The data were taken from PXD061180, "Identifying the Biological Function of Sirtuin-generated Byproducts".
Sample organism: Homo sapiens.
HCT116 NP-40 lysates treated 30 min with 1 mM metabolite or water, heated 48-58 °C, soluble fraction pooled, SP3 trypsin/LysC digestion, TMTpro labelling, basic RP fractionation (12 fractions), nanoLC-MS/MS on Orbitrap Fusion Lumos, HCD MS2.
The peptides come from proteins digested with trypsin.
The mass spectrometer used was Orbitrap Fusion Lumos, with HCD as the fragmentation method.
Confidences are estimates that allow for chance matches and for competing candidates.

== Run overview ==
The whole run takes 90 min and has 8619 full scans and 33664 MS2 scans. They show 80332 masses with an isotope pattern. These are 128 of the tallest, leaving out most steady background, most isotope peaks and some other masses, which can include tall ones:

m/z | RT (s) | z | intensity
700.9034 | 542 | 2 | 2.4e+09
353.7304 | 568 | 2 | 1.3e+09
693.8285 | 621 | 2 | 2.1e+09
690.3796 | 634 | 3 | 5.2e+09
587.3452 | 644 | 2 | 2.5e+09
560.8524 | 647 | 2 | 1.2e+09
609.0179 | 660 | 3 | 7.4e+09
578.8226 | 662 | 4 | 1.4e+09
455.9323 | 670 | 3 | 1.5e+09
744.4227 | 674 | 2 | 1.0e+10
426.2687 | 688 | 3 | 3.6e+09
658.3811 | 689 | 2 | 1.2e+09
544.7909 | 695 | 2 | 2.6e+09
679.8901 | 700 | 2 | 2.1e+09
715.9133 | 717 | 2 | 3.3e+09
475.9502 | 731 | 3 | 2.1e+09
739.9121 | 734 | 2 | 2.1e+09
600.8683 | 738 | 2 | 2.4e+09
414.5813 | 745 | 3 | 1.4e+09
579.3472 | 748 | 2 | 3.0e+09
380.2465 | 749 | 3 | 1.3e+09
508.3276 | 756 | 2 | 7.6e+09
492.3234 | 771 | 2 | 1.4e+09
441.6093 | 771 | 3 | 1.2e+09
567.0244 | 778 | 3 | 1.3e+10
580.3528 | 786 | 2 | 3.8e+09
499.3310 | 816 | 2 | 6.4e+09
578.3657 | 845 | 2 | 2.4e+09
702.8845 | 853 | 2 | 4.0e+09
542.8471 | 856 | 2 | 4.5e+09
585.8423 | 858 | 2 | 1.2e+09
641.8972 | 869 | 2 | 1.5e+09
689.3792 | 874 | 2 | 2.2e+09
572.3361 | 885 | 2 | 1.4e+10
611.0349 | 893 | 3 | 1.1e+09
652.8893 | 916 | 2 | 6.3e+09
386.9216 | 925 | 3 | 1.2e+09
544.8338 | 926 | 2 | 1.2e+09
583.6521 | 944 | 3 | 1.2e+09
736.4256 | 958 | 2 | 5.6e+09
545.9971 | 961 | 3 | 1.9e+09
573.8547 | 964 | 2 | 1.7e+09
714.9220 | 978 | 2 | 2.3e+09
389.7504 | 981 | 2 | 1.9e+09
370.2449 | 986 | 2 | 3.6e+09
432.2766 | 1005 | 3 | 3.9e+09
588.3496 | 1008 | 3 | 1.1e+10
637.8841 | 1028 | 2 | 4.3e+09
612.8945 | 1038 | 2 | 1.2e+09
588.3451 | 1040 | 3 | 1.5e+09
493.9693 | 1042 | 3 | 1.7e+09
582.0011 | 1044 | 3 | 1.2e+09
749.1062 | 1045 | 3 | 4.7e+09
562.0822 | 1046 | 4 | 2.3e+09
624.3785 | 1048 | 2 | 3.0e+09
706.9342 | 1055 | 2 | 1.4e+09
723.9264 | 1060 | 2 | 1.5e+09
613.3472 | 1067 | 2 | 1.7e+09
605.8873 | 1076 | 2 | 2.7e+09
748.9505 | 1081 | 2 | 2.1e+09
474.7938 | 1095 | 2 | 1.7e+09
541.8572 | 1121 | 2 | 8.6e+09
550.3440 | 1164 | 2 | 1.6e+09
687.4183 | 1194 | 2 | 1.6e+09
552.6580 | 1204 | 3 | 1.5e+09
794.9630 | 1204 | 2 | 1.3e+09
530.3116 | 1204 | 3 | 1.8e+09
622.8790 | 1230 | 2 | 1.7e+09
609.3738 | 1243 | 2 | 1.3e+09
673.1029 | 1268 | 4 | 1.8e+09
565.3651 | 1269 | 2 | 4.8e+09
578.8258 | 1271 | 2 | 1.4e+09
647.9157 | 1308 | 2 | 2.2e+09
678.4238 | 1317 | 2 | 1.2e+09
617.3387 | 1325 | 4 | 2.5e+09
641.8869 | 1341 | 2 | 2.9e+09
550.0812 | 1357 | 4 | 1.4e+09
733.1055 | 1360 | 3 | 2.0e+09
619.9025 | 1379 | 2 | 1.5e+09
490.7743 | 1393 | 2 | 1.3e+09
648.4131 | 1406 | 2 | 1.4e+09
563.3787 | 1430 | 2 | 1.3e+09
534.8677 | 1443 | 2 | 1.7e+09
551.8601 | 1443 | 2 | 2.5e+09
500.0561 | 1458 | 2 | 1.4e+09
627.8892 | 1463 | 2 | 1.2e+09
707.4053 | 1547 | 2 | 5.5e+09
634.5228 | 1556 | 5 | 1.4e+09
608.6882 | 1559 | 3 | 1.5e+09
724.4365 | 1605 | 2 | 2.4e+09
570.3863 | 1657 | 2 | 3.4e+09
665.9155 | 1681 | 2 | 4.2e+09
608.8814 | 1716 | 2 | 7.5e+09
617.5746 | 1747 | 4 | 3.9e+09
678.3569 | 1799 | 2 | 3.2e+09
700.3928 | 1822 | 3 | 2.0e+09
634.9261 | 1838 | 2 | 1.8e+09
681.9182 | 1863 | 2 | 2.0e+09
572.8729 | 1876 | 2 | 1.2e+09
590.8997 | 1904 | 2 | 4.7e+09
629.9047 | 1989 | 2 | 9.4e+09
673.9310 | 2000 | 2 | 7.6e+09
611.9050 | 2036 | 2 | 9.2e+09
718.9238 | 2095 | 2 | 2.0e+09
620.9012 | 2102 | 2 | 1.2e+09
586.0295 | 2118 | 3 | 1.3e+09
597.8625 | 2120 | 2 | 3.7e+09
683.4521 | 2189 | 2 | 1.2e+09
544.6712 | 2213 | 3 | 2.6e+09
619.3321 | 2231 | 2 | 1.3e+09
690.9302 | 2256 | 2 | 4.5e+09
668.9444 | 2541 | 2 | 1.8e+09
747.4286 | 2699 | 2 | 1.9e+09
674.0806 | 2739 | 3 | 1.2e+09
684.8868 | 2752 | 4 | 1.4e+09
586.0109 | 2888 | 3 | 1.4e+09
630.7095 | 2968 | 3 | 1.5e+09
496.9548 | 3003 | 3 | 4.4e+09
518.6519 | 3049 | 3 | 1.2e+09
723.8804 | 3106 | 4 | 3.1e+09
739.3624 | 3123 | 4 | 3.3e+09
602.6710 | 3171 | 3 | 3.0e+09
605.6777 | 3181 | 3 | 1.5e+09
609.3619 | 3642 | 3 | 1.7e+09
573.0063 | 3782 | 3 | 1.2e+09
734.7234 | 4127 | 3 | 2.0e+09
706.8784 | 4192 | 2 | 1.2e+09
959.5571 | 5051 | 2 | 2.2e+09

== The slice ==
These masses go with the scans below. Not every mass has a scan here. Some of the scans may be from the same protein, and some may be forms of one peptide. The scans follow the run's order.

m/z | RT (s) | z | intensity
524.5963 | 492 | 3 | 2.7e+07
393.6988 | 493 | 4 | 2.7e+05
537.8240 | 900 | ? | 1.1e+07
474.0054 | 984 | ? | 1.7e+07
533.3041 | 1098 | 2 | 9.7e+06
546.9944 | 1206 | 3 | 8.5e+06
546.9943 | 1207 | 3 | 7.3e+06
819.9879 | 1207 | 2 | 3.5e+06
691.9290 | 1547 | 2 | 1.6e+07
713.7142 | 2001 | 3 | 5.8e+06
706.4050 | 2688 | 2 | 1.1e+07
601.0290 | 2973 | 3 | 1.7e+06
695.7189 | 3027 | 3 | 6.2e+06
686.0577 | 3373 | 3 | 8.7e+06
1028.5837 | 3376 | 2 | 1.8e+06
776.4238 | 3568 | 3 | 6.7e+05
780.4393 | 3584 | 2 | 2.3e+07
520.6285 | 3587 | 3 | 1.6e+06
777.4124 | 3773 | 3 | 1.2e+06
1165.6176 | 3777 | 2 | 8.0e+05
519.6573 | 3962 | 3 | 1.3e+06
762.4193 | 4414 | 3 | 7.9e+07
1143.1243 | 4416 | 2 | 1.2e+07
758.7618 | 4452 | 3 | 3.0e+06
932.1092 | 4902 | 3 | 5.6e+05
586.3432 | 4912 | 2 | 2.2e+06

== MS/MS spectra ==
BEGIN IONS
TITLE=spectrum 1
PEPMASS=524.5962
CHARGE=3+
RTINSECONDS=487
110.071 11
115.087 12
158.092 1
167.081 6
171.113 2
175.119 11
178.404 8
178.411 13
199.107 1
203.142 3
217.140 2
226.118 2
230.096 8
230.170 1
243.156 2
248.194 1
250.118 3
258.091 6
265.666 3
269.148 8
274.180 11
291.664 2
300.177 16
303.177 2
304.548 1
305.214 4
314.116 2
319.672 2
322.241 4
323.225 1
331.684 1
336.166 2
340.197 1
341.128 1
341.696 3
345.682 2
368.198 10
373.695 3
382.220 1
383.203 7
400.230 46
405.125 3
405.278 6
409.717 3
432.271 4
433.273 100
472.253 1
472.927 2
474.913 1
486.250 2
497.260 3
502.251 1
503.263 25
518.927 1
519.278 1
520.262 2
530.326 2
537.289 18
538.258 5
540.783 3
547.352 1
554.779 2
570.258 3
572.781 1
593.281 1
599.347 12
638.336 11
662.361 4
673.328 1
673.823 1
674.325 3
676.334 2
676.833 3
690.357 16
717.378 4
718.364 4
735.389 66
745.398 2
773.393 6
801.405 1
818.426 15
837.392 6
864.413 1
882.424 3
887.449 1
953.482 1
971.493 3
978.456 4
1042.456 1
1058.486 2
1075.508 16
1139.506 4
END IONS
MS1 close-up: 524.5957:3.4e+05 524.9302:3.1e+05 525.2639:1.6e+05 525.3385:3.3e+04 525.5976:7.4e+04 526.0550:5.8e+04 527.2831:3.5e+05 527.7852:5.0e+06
Best candidate: (+304.21)-QPC(+57.02)M(+15.99)PTHPQR
Confidence in the match: 99%
Source protein: Signal transducer and activator of transcription 1-alpha/beta (STAT1, P42224) (or a close relative)
What each peak is: b1 (433.273), y6 (735.389), y3 (400.230), parent-CH4SO³⁺ (503.263), y4 (537.289), b3 (690.357), y9-CH4SO (1075.508), y7-CH4SO (818.426), y5 (638.336), imm H (110.071), y1 (175.119), y6²⁺ (368.198), internal PC(+57.02)-CO (230.096), y4²⁺ (269.148), y3-NH3 (383.203), b4-CH4SO (773.393), a1 (405.278), internal PC(+57.02) (258.091), b4 (837.392), y9-CH4SO²⁺ (538.258), y6-H2O (717.378), y8-CH4SO (978.456), a3 (662.361), y6-NH3 (718.364), intact tag (305.214), y9 (1139.506), y7 (882.424), internal PC(+57.02)M(+15.99) (405.125), b6-CH4SO (971.493), y9²⁺ (570.258), internal PT-CO (171.113), internal PTH (336.166), b2 (530.326), internal PQ (226.118), y2 (303.177), y4-NH3 (520.262), y5²⁺ (319.672), y3-H2O (382.220), y1-NH3 (158.092), y4-H2O (519.278), y8 (1042.456), internal PT (199.107), b3-NH3 (673.328), y7-H2O (864.413)

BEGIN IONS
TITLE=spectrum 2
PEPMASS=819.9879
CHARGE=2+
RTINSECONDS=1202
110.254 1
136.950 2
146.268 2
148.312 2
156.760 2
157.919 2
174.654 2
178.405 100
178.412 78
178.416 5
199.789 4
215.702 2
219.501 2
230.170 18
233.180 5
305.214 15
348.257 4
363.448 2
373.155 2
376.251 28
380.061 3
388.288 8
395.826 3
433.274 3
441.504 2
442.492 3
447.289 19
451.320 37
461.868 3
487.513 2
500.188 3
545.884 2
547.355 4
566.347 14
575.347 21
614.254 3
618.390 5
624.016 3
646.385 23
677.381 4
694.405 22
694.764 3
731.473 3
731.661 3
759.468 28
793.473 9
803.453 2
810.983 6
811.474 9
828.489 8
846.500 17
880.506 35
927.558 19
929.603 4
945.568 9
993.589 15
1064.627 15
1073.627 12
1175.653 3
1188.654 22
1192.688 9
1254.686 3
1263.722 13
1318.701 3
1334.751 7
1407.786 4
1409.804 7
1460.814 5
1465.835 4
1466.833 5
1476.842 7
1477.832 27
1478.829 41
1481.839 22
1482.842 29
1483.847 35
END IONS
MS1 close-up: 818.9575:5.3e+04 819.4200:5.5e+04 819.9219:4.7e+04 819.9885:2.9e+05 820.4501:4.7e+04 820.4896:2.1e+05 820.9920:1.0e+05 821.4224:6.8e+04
Best candidate: (+304.21)-AAQALSVQDK(+304.21)
Confidence in the match: 99%
Source protein: Reduced folate transporter (SLC19A1, P41440)
What each peak is: y1 (451.320), y5 (880.506), b5 (759.468), b1 (376.251), b4 (646.385), y3 (694.405), b9 (1188.654), b3 (575.347), b7-H2O (927.558), b2 (447.289), b6 (846.500), y6 (993.589), y7 (1064.627), intact tag (305.214), y2 (566.347), y9 (1263.722), b8 (1073.627), y4 (793.473), y8 (1192.688), parent-NH3²⁺ (811.474), b7 (945.568), b6-H2O (828.489), parent-H2O²⁺ (810.983), a4 (618.390), a3 (547.355), a1 (348.257), y3-NH3 (677.381), y8-NH3 (1175.653), a5 (731.473)

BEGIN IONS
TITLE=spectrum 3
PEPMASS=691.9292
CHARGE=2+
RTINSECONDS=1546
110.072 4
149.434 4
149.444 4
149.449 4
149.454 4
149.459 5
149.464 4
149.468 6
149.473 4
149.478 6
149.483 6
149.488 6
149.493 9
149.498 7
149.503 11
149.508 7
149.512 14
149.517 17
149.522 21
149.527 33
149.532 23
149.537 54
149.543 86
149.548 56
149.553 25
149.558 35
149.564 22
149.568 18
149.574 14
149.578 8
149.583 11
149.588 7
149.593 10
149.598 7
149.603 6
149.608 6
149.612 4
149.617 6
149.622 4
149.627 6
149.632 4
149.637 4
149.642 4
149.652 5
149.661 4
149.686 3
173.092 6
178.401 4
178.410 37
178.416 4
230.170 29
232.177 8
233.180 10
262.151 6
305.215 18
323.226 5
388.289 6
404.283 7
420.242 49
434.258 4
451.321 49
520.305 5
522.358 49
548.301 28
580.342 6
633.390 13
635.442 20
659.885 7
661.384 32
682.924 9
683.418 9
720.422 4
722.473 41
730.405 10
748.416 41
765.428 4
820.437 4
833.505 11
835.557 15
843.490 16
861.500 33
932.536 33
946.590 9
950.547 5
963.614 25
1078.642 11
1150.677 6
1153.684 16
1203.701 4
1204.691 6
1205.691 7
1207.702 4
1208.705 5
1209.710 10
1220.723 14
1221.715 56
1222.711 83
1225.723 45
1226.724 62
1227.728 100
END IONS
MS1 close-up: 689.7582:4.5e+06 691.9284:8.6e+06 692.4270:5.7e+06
Best candidate: (+304.21)-DQLSIAK(+304.21)
Confidence in the match: 99%
Source protein: Inositol polyphosphate 5-phosphatase K (INPP5K, Q9BT40)
What each peak is: y2 (522.358), y1 (451.321), b1 (420.242), b4 (748.416), y4 (722.473), b6 (932.536), b5 (861.500), b3 (661.384), b2 (548.301), y6 (963.614), y3 (635.442), intact tag (305.215), b5-H2O (843.490), y5 (835.557), a3 (633.390), a5 (833.505), b4-H2O (730.405), parent-NH3²⁺ (683.418), y6-NH3 (946.590), parent-H2O²⁺ (682.924), a2 (520.305), a4 (720.422)

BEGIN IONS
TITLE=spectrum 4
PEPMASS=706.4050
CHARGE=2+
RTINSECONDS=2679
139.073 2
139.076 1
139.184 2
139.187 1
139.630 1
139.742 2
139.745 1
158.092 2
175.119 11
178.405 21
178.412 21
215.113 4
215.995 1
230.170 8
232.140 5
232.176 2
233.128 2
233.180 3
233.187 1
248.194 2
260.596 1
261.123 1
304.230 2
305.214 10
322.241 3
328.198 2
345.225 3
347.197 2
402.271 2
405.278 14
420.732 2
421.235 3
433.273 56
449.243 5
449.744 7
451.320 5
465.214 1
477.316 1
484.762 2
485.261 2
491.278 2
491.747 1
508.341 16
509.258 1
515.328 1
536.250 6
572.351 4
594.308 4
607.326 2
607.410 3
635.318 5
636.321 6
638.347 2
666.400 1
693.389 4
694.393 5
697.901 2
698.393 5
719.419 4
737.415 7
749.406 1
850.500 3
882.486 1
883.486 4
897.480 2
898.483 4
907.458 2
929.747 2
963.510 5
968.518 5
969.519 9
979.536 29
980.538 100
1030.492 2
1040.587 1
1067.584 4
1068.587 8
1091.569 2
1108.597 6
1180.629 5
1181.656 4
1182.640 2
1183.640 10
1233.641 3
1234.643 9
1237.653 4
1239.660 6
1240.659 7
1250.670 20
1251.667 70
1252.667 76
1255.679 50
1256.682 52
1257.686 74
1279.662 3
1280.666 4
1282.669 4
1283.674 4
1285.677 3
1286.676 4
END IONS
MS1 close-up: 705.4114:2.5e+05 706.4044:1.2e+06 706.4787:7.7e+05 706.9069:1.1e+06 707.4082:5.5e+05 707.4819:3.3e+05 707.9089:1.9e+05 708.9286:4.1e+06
Best candidate: (+304.21)-QPYFGAVIGR
Confidence in the match: 99%
Source protein: Galactose mutarotase (GALM, Q96C23)
What each peak is: b1 (433.273), y9 (979.536), a1 (405.278), y1 (175.119), intact tag (305.214), y2 (232.140), b6 (968.518), b3 (693.389), y6 (572.351), b7 (1067.584), y7 (719.419), y2-NH3 (215.113), y3 (345.225), y3-NH3 (328.198), y1-NH3 (158.092), b5 (897.480), y8 (882.486), y5 (515.328)

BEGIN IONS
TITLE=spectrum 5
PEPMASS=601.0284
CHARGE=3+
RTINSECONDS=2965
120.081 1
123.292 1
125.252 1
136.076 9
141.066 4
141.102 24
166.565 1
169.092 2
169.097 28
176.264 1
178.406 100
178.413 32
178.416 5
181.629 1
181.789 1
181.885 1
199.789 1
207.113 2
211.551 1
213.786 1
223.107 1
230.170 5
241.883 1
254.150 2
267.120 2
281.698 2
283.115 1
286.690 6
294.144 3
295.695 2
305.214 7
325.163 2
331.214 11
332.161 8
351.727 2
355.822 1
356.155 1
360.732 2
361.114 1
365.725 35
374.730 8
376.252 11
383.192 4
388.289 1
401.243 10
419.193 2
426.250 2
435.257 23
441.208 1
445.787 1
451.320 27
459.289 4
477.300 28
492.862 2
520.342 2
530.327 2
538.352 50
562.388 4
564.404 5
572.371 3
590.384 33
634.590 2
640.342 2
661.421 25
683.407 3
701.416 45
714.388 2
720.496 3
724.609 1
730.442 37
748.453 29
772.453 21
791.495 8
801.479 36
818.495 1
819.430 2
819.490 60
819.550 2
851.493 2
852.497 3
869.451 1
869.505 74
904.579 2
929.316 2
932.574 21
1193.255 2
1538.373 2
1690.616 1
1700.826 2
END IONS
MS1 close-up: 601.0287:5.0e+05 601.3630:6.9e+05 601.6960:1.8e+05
Best candidate: (+304.21)-ATIASAIPAYSK(+304.21)
Confidence in the match: 99%
Source protein: Serine palmitoyltransferase 1 (SPTLC1, O15269)
What each peak is: y5 (869.505), b6 (819.490), y2 (538.352), y3 (701.416), b5-H2O (730.442), b6-H2O (801.479), b3 (590.384), b5 (748.453), b2 (477.300), internal PA (169.097), y1 (451.320), b4 (661.421), internal PA-CO (141.102), y5²⁺ (435.257), b7 (932.574), y4 (772.453), b1 (376.252), imm Y (136.076), internal PAY (332.161), a6 (791.495), intact tag (305.214), b2-H2O (459.289), a3 (562.388), b3-H2O (572.371), y3-H2O (683.407), y5-H2O M+1 (852.497), y5-H2O (851.493), internal PAYS (419.193), a7 (904.579), y5-H2O²⁺ (426.250), y2-H2O (520.342)

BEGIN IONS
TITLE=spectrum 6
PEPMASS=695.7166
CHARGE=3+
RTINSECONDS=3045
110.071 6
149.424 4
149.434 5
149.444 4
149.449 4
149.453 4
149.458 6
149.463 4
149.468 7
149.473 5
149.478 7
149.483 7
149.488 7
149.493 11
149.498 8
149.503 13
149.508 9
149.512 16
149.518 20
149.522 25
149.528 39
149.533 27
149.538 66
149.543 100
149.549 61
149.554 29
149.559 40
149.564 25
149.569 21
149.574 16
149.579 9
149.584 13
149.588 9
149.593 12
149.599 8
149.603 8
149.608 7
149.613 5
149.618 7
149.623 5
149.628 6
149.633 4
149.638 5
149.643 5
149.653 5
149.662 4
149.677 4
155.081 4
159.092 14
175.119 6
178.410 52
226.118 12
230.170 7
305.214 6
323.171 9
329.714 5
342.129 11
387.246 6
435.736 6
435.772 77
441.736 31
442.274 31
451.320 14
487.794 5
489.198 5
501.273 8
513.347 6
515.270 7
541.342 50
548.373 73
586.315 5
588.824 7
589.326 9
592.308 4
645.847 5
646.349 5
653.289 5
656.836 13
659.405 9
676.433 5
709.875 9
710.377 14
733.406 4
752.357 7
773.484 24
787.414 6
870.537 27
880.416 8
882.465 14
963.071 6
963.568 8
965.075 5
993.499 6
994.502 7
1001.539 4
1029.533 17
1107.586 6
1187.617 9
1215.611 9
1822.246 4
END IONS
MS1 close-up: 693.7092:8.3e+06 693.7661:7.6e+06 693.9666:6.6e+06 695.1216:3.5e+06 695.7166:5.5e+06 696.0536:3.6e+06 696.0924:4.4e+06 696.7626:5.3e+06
Best candidate: (+304.21)-HVPEDFWPPQPK(+304.21)
Confidence in the match: 99%
Source protein: Protein flightless-1 homolog (FLII, Q13045)
What each peak is: y5²⁺ (435.772), y2 (548.373), b2 (541.342), b1 (442.274), b5²⁺ (441.736), y5 (870.537), y4 (773.484), b6 (1029.533), imm W (159.092), y1 (451.320), b5 (882.465), b8²⁺ (656.836), internal PED (342.129), a7 (1187.617), b7 (1215.611), y3-NH3 (659.405), internal PPQ (323.171), b6²⁺ (515.270), a2 (513.347), y4²⁺ (387.246), imm H (110.071), intact tag (305.214), y3 (676.433), internal PEDF (489.198), a6 (1001.539)

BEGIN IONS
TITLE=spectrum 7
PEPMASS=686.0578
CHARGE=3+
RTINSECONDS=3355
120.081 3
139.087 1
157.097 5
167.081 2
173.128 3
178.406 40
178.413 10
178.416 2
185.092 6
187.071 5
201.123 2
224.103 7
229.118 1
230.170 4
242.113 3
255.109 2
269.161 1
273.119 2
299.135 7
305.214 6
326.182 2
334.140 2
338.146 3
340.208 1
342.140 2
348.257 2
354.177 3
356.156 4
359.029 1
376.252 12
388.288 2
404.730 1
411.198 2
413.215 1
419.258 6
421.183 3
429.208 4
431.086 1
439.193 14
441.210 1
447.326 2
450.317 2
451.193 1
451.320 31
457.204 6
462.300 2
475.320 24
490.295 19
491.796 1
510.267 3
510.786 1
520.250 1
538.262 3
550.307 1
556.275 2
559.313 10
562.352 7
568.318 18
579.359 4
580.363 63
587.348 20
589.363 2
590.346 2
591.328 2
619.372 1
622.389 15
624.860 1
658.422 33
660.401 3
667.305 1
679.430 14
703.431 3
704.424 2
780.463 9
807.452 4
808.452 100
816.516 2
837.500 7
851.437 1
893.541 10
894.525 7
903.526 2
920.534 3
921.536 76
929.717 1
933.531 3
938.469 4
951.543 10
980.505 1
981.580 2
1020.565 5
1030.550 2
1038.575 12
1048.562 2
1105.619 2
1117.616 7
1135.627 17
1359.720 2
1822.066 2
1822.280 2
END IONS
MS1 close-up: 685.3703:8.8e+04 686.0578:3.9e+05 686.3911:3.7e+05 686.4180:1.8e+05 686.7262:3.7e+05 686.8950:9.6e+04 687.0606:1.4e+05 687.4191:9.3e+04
Best candidate: (+304.21)-AVFGELPSGGGTVEK(+304.21)
Confidence in the match: 99%
Source protein: Galactose mutarotase (GALM, Q96C23)
What each peak is: b5 (808.452), b6 (921.536), y2 (580.363), y1 (451.320), b2 (475.320), y9²⁺ (568.318), y9 (1135.627), b3 (622.389), y3 (679.430), b1 (376.252), y8 (1038.575), a6 (893.541), y9-H2O²⁺ (559.313), y7 (951.543), y6 (894.525), internal PSGG (299.135), internal PSG-H2O (224.103), y9-H2O (1117.616), y5 (837.500), y2-H2O (562.352), y5²⁺ (419.258), internal PS (185.092), intact tag (305.214), internal PSGGGT (457.204), y8-H2O (1020.565), internal GE (187.071), internal PS-CO (157.097), internal PSGGG (356.156), internal TV-CO (173.128), imm F (120.081), internal PSG (242.113), y7-H2O (933.531), b6-H2O (903.526), internal PS-H2O (167.081), internal TV (201.123), b12-H2O (1359.720), a2 (447.326), b8 (1105.619), internal FGE (334.140), internal GGGT (273.119), a1 (348.257), y10²⁺ (624.860), y8-H2O²⁺ (510.786), internal VE (229.118)

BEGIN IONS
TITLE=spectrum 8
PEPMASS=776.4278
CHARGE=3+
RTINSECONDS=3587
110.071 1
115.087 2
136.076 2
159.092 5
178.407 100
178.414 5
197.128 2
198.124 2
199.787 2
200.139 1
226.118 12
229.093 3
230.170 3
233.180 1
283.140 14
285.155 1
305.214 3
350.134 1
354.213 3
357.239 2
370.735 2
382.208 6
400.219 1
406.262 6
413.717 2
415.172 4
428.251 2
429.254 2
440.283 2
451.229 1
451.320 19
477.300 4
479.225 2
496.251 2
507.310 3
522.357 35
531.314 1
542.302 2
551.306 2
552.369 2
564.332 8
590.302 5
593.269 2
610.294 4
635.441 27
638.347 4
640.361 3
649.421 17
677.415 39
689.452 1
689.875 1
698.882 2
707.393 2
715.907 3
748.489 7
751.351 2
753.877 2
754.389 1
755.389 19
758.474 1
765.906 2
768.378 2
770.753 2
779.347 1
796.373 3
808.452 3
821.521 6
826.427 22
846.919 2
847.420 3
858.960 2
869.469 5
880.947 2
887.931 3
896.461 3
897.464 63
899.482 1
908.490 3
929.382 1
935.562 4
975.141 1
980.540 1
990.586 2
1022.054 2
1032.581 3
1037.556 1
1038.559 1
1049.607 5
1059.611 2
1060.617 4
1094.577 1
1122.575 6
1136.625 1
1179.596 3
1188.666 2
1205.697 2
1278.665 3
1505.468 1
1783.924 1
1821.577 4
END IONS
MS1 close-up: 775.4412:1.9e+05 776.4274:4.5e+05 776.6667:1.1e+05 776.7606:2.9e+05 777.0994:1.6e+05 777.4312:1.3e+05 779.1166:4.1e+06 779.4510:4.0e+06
Best candidate: (+304.21)-TAYDAAPQGVNNWLAK(+304.21)
Confidence in the match: 99%
Source protein: NIF3-like protein 1 (NIF3L1, Q9GZT8)
What each peak is: b6 (897.464), y2 (522.357), y3 (635.441), b5 (826.427), y1 (451.320), b4 (755.389), internal PQG (283.140), internal PQ (226.118), internal PQGV (382.208), y4 (821.521), b1 (406.262), b8 (1122.575), a6 (869.469), y6 (1049.607), imm W (159.092), b2 (477.300), internal PQGVNN (610.294), y5 (935.562), internal NNW (415.172), b9 (1179.596), b3 (640.361), internal NN (229.093), intact tag (305.214), b10 (1278.665), y6-NH3 (1032.581), y10²⁺ (715.907), internal PQGVN (496.251), y8 (1205.697), y10-NH3²⁺ (707.393), imm Y (136.076), internal PQ-CO (198.124), y8-NH3 (1188.666), parent-NH3³⁺ (770.753), a8 (1094.577), internal QGV (285.155), internal AYD (350.134)

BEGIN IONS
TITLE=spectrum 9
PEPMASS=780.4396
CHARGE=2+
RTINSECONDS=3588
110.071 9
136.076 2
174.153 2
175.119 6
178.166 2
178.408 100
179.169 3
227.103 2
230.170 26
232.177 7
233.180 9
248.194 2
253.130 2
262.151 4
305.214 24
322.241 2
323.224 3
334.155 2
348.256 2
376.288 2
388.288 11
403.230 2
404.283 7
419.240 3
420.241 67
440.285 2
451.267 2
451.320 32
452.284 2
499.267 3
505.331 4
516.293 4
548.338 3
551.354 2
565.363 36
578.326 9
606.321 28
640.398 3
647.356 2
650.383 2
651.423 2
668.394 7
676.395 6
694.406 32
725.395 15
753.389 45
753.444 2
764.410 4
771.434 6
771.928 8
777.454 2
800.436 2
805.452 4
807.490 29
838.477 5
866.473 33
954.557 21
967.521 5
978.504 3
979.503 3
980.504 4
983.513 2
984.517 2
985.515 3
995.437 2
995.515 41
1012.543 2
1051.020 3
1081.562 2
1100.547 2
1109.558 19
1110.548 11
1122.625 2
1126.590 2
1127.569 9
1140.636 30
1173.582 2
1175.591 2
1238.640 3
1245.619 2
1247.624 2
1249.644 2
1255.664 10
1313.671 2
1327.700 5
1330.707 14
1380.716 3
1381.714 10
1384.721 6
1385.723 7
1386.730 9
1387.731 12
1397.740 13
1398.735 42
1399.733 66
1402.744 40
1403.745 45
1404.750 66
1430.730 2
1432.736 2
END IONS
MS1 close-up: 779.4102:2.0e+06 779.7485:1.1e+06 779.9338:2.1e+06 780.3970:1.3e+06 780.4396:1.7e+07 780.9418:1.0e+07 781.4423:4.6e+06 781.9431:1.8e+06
Best candidate: (+304.21)-DWFLENK(+304.21)
Confidence in the match: 99%
Source protein: tRNA N(3)-cytidine methyltransferase METTL2A (METTL2A, Q96IZ6) (or a close relative)
What each peak is: b1 (420.241), b3 (753.389), b5 (995.515), y2 (565.363), b4 (866.473), y3 (694.406), y1 (451.320), y6 (1140.636), y4 (807.490), b2 (606.321), intact tag (305.214), y5 (954.557), b6 (1109.558), a3 (725.395), a2 (578.326), parent-NH3²⁺ (771.928), parent-H2O²⁺ (771.434), y3-H2O (676.395), a5 (967.521), a4 (838.477), y2-NH3 (548.338), y6-H2O (1122.625), a6 (1081.562)

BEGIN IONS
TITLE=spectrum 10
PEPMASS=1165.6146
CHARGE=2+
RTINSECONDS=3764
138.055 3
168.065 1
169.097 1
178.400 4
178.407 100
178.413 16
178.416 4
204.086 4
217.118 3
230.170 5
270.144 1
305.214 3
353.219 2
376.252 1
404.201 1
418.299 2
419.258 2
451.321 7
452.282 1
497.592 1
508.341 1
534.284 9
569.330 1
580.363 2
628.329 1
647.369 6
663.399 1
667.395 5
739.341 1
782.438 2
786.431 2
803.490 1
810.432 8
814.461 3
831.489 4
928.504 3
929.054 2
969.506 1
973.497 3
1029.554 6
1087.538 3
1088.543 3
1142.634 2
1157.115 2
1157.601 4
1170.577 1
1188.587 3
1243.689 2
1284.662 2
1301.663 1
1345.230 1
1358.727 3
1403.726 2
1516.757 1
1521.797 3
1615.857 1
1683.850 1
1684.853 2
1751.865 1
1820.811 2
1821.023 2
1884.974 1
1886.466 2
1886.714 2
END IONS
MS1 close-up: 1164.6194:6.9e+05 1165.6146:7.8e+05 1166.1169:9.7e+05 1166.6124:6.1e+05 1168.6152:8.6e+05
Best candidate: (+304.21)-NDLYYNTITNFSEK(+304.21)
Confidence in the match: 99%
Source protein: Helicase-like transcription factor (HLTF, Q14527)
What each peak is: b2 (534.284), b4 (810.432), y1 (451.321), b3 (647.369), y6 (1029.554), y3 (667.395), y5 (928.504), b5 (973.497), b7 (1188.587), y4 (814.461), b6 M+1 (1088.543), intact tag (305.214), b6 (1087.538), b1 (419.258), y2 (580.363), y8 (1243.689), a4 (782.438), y11 M+1 (1684.853), y7 (1142.634), b10 (1516.757), b8 (1301.663), b7-H2O (1170.577), y11 (1683.850)

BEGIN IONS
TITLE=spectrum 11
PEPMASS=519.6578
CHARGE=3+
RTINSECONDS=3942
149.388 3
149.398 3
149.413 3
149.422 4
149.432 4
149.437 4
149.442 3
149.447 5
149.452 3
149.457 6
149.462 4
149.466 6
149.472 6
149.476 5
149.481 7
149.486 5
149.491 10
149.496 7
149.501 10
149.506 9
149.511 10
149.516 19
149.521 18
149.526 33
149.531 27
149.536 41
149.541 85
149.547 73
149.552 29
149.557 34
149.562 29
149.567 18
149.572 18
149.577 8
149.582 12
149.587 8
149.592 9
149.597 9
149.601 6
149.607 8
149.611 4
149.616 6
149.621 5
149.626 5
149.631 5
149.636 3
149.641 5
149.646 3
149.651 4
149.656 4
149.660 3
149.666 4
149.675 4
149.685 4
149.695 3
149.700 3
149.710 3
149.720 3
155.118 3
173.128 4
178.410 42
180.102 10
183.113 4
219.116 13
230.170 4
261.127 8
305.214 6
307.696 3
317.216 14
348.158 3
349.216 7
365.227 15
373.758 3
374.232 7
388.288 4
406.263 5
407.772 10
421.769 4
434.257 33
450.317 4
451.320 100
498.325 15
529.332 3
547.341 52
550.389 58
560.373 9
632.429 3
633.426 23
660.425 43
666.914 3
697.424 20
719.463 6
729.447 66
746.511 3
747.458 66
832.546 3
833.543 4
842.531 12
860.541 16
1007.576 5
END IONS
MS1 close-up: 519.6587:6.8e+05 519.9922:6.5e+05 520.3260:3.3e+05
Best candidate: (+304.21)-EILSLM(+15.99)VK(+304.21)
Confidence in the match: 99%
Source protein: TNF receptor-associated factor 6 (TRAF6, Q9Y4K3)
What each peak is: y1 (451.320), b4 (747.458), b4-H2O (729.447), y2 (550.389), b2 (547.341), b3 (660.425), b1 (434.257), y3-CH4SO (633.426), y3 (697.424), b5 (860.541), parent-CH4SO³⁺ (498.325), y3-CH4SO²⁺ (317.216), b5-H2O (842.531), y3²⁺ (349.216), intact tag (305.214), a4 (719.463), a1 (406.263), b6 (1007.576), y5-CH4SO (833.543), b2-H2O (529.332), internal SLM(+15.99) (348.158), a5 (832.546), a3 (632.429), y4-CH4SO (746.511)

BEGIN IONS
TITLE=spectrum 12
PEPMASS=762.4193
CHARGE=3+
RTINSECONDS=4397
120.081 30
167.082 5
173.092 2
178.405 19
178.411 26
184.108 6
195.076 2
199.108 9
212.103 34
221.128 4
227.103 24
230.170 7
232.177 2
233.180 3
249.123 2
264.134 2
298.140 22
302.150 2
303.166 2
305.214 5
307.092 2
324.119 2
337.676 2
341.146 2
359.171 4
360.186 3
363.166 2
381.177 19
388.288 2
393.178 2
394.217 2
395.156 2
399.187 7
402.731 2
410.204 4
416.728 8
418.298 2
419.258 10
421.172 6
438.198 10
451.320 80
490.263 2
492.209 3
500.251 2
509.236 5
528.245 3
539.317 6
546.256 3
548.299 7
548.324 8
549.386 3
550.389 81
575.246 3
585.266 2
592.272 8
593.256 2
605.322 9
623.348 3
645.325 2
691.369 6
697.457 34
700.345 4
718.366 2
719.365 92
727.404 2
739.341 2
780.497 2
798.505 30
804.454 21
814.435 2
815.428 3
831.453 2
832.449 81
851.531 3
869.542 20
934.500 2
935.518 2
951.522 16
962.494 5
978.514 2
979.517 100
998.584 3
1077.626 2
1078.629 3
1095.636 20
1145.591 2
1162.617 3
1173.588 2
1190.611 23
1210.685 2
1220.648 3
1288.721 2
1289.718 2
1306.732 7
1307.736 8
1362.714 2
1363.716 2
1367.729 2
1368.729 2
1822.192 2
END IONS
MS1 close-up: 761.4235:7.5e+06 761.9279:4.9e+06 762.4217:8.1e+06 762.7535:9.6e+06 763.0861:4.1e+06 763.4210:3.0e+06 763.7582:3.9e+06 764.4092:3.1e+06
Best candidate: (+304.21)-NEGNIFPNPEATFVK(+304.21)
Confidence in the match: 99%
Source protein: FACT complex subunit SPT16 (SUPT16H, Q9Y5B9)
What each peak is: b6 (979.517), b4 (719.365), b5 (832.449), y2 (550.389), y1 (451.320), internal PN (212.103), y3 (697.457), imm F (120.081), y4 (798.505), internal PE (227.103), b8 (1190.611), internal PEA (298.140), a5 (804.454), y5 (869.542), y7 (1095.636), a6 (951.522), internal PNPE (438.198), b1 (419.258), internal PE-CO (199.108), b3 (605.322), y7²⁺ (548.324), y9 M+1 (1307.736), b2 (548.299), y9 (1306.732), internal PEAT (399.187), y7-H2O²⁺ (539.317), internal PN-CO (184.108), a4 (691.369), intact tag (305.214), b6-NH3 (962.494), internal PNPEA (509.236), internal FPN (359.171), internal TF-CO (221.128), a8 (1162.617), y7-H2O M+1 (1078.629), y6 (998.584), internal PEATF (546.256), y5-H2O (851.531), b5-NH3 (815.428), y7-H2O (1077.626), internal PEATFV (645.325), b8-NH3 (1173.588), y9-NH3 (1289.718), internal TF (249.123), internal AT (173.092), y10²⁺ (727.404), internal NPE (341.146), y4-H2O (780.497), y9-H2O (1288.721), b5-H2O (814.435)

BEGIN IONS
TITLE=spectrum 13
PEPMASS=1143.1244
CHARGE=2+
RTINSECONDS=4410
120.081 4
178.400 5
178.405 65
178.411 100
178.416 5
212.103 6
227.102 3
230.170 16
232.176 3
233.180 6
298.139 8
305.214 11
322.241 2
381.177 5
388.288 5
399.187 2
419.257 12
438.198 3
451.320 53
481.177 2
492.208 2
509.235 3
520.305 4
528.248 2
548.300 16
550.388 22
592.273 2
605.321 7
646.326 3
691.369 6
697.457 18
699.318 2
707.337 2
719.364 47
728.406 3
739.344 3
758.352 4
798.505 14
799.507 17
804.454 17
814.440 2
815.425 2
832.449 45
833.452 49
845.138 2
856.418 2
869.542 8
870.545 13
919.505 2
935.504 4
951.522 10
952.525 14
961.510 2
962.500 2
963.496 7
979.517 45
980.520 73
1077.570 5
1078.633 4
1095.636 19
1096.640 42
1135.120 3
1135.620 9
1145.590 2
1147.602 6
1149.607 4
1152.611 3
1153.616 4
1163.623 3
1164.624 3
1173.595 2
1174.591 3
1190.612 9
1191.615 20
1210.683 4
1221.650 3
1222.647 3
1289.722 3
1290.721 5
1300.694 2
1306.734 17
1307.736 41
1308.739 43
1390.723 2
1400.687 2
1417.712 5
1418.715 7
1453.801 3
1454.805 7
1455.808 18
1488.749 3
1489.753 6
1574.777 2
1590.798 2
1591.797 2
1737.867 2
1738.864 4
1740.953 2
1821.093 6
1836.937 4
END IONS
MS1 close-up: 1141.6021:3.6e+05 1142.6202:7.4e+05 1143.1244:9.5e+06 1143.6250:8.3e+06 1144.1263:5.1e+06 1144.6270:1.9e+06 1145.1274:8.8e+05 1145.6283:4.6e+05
The same neutral mass as scan 12, at another charge and at about the same time. The peaks in common include that scan's b8, y1, y2, y3, y4, y5, y7 and y9.
Best candidate: (+304.21)-NEGNIFPNPEATFVK(+304.21)
Confidence in the match: 99%
Source protein: FACT complex subunit SPT16 (SUPT16H, Q9Y5B9)
What each peak is: y1 (451.320), b4 (719.364), b5 (832.449), b6 (979.517), y2 (550.388), y7 (1095.636), y3 (697.457), a5 (804.454), y9 (1306.734), b2 (548.300), y4 (798.505), b1 (419.257), intact tag (305.214), a6 (951.522), b8 (1190.612), y5 (869.542), internal PEA (298.139), b3 (605.321), a4 (691.369), a2 (520.305), imm F (120.081), internal PNPEA (509.235), y10 (1453.801), internal PNPE (438.198), b8-NH3 M+1 (1174.591), b6-H2O (961.510), internal PEAT (399.187), b8-NH3 (1173.595), b5-NH3 (815.425), b5-H2O (814.440)

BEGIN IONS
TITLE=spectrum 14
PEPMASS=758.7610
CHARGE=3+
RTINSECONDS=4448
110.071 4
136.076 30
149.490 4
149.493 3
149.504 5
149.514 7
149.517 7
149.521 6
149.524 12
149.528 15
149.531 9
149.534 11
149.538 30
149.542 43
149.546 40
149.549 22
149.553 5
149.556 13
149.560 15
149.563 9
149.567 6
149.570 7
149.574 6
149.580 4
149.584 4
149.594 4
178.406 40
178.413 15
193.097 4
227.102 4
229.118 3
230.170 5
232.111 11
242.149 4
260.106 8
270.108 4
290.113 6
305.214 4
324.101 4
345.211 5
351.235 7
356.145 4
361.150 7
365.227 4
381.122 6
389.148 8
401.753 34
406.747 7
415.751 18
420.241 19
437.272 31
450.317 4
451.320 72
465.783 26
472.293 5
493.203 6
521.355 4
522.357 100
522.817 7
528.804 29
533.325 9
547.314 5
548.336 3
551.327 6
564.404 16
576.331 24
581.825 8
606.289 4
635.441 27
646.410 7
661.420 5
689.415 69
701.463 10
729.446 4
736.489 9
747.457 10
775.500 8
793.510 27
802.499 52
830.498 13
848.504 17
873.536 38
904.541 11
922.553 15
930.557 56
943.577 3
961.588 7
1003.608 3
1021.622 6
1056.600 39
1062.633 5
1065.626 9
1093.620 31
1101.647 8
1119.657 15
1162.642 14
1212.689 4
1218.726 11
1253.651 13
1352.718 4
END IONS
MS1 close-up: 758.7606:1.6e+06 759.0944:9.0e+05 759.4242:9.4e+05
Best candidate: unidentified

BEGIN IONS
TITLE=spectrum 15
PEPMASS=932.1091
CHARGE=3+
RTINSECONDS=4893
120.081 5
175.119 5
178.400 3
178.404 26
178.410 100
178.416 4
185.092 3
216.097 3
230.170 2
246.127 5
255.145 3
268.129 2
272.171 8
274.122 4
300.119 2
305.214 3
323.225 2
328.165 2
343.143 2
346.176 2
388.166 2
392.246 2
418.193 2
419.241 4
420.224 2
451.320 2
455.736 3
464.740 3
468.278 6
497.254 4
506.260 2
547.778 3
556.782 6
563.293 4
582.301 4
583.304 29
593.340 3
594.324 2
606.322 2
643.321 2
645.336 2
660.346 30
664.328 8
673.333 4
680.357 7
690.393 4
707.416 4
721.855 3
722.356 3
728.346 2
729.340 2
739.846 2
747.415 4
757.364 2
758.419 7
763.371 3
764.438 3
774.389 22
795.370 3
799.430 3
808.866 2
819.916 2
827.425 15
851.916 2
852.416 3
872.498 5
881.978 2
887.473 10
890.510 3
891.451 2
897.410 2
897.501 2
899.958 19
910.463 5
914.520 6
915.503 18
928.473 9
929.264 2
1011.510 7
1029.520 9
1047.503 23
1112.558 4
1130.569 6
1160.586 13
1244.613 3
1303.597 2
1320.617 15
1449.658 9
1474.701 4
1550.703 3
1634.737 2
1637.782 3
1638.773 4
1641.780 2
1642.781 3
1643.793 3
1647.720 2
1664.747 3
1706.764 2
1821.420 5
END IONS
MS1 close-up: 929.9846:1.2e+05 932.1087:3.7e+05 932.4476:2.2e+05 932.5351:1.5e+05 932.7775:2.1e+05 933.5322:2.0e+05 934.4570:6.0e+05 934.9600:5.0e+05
Best candidate: (+304.21)-YDPFTTTNTEC(+57.02)LC(+57.02)INPGSFPR
Confidence in the match: 99%
Source protein: DNA polymerase epsilon subunit 2 (POLE2, P56282)
What each peak is: y6 (660.346), b2 (583.304), y9 (1047.503), y7 (774.389), y11 (1320.617), b4 (827.425), y10 (1160.586), y8 (887.473), y12 (1449.658), b6 (1029.520), b5 (928.473), y2 (272.171), b3 (680.357), b6-H2O (1011.510), b1 (468.278), b7 (1130.569), internal C(+57.02)L-CO (246.127), imm F (120.081), y1 (175.119), b5-H2O (910.463), internal C(+57.02)L (274.122), y3 (419.241), y5 (563.293), b10 (1474.701), b7-H2O (1112.558), y13 (1550.703), b8 (1244.613), intact tag (305.214), y14 (1664.747), a4 (799.430), internal TN (216.097), y2-NH3 (255.145), y7-NH3 (757.364), b11 (1634.737), internal C(+57.02)IN (388.166), y14-NH3 (1647.720), internal TTTN (418.193), y6-NH3 (643.321), internal PFT (346.176), internal PFT-H2O (328.165), y11-NH3 (1303.597)

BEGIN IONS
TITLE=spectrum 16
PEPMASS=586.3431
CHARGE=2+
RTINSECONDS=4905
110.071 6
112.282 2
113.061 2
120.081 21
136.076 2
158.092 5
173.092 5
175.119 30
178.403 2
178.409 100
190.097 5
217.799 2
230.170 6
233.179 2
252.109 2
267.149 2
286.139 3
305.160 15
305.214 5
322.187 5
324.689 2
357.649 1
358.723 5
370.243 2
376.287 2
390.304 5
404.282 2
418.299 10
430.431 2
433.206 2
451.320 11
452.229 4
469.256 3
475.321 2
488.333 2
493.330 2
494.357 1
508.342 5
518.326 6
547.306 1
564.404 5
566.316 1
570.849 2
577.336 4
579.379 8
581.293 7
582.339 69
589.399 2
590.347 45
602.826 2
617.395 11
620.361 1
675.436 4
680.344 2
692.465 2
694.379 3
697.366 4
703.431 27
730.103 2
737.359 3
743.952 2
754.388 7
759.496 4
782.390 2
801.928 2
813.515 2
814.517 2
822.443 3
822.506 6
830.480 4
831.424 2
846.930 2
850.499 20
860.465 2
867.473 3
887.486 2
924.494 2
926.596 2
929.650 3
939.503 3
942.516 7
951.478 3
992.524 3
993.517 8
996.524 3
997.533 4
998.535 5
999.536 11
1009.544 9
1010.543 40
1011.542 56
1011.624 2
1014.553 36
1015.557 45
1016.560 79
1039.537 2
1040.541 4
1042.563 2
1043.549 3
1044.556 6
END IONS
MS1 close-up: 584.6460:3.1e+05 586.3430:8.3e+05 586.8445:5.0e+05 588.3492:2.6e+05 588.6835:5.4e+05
Best candidate: (+304.21)-LGDLFFR
Confidence in the match: 99%
Source protein: Ubiquitin carboxyl-terminal hydrolase 54 (USP54, Q70EL1) (or a close relative)
What each peak is: y4 (582.339), b3 (590.347), y1 (175.119), b4 (703.431), imm F (120.081), b5 (850.499), y2-NH3 (305.160), b1 (418.299), y6 (754.388), a5 (822.506), y1-NH3 (158.092), y2 (322.187), a1 (390.304), intact tag (305.214), y3-NH3 (452.229), y5 (697.366), a4 (675.436), parent-H2O²⁺ (577.336), y3 (469.256), y6-NH3 (737.359), internal GDL (286.139), b2 (475.321), y5-NH3 (680.344), internal GDLF (433.206)

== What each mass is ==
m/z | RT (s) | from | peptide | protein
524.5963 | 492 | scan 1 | (+304.21)-QPC(+57.02)M(+15.99)PTHPQR | STAT1 (or a close relative)
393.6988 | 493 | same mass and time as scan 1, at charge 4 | (+304.21)-QPC(+57.02)M(+15.99)PTHPQR | STAT1 (or a close relative)
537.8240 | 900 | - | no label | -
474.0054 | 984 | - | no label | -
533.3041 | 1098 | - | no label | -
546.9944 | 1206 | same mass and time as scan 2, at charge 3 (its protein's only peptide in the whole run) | (+304.21)-AAQALSVQDK(+304.21) | SLC19A1 (rests on one peptide)
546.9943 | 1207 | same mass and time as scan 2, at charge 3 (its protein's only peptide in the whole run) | (+304.21)-AAQALSVQDK(+304.21) | SLC19A1 (rests on one peptide)
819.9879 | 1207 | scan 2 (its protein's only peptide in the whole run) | (+304.21)-AAQALSVQDK(+304.21) | SLC19A1 (rests on one peptide)
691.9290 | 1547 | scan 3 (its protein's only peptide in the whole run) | (+304.21)-DQLSIAK(+304.21) | INPP5K (rests on one peptide)
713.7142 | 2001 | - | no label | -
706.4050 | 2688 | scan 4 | (+304.21)-QPYFGAVIGR | GALM
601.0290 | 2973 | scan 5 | (+304.21)-ATIASAIPAYSK(+304.21) | SPTLC1
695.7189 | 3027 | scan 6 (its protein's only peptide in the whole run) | (+304.21)-HVPEDFWPPQPK(+304.21) | FLII (rests on one peptide)
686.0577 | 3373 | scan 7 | (+304.21)-AVFGELPSGGGTVEK(+304.21) | GALM
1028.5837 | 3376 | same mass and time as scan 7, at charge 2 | (+304.21)-AVFGELPSGGGTVEK(+304.21) | GALM
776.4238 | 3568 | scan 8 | (+304.21)-TAYDAAPQGVNNWLAK(+304.21) | NIF3L1
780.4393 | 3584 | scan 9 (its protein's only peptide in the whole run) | (+304.21)-DWFLENK(+304.21) | METTL2A (or a close relative) (rests on one peptide)
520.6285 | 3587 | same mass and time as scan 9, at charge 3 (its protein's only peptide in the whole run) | (+304.21)-DWFLENK(+304.21) | METTL2A (or a close relative) (rests on one peptide)
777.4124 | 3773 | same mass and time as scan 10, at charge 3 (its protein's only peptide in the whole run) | (+304.21)-NDLYYNTITNFSEK(+304.21) | HLTF (rests on one peptide)
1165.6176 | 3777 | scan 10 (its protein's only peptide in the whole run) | (+304.21)-NDLYYNTITNFSEK(+304.21) | HLTF (rests on one peptide)
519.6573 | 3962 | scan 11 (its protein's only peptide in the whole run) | (+304.21)-EILSLM(+15.99)VK(+304.21) | TRAF6 (rests on one peptide)
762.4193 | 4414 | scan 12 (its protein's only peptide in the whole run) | (+304.21)-NEGNIFPNPEATFVK(+304.21) | SUPT16H (rests on one peptide)
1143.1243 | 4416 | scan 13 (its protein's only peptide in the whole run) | (+304.21)-NEGNIFPNPEATFVK(+304.21) | SUPT16H (rests on one peptide)
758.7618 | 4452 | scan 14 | no label | -
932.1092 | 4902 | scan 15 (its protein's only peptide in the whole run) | (+304.21)-YDPFTTTNTEC(+57.02)LC(+57.02)INPGSFPR | POLE2 (rests on one peptide)
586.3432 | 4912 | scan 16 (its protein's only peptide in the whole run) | (+304.21)-LGDLFFR | USP54 (or a close relative) (rests on one peptide)

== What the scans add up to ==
- Scans 4 and 7: 2 peptides of Galactose mutarotase (GALM, Q96C23). These scans cover residues 7-21 and 69-78 of its 342 residues.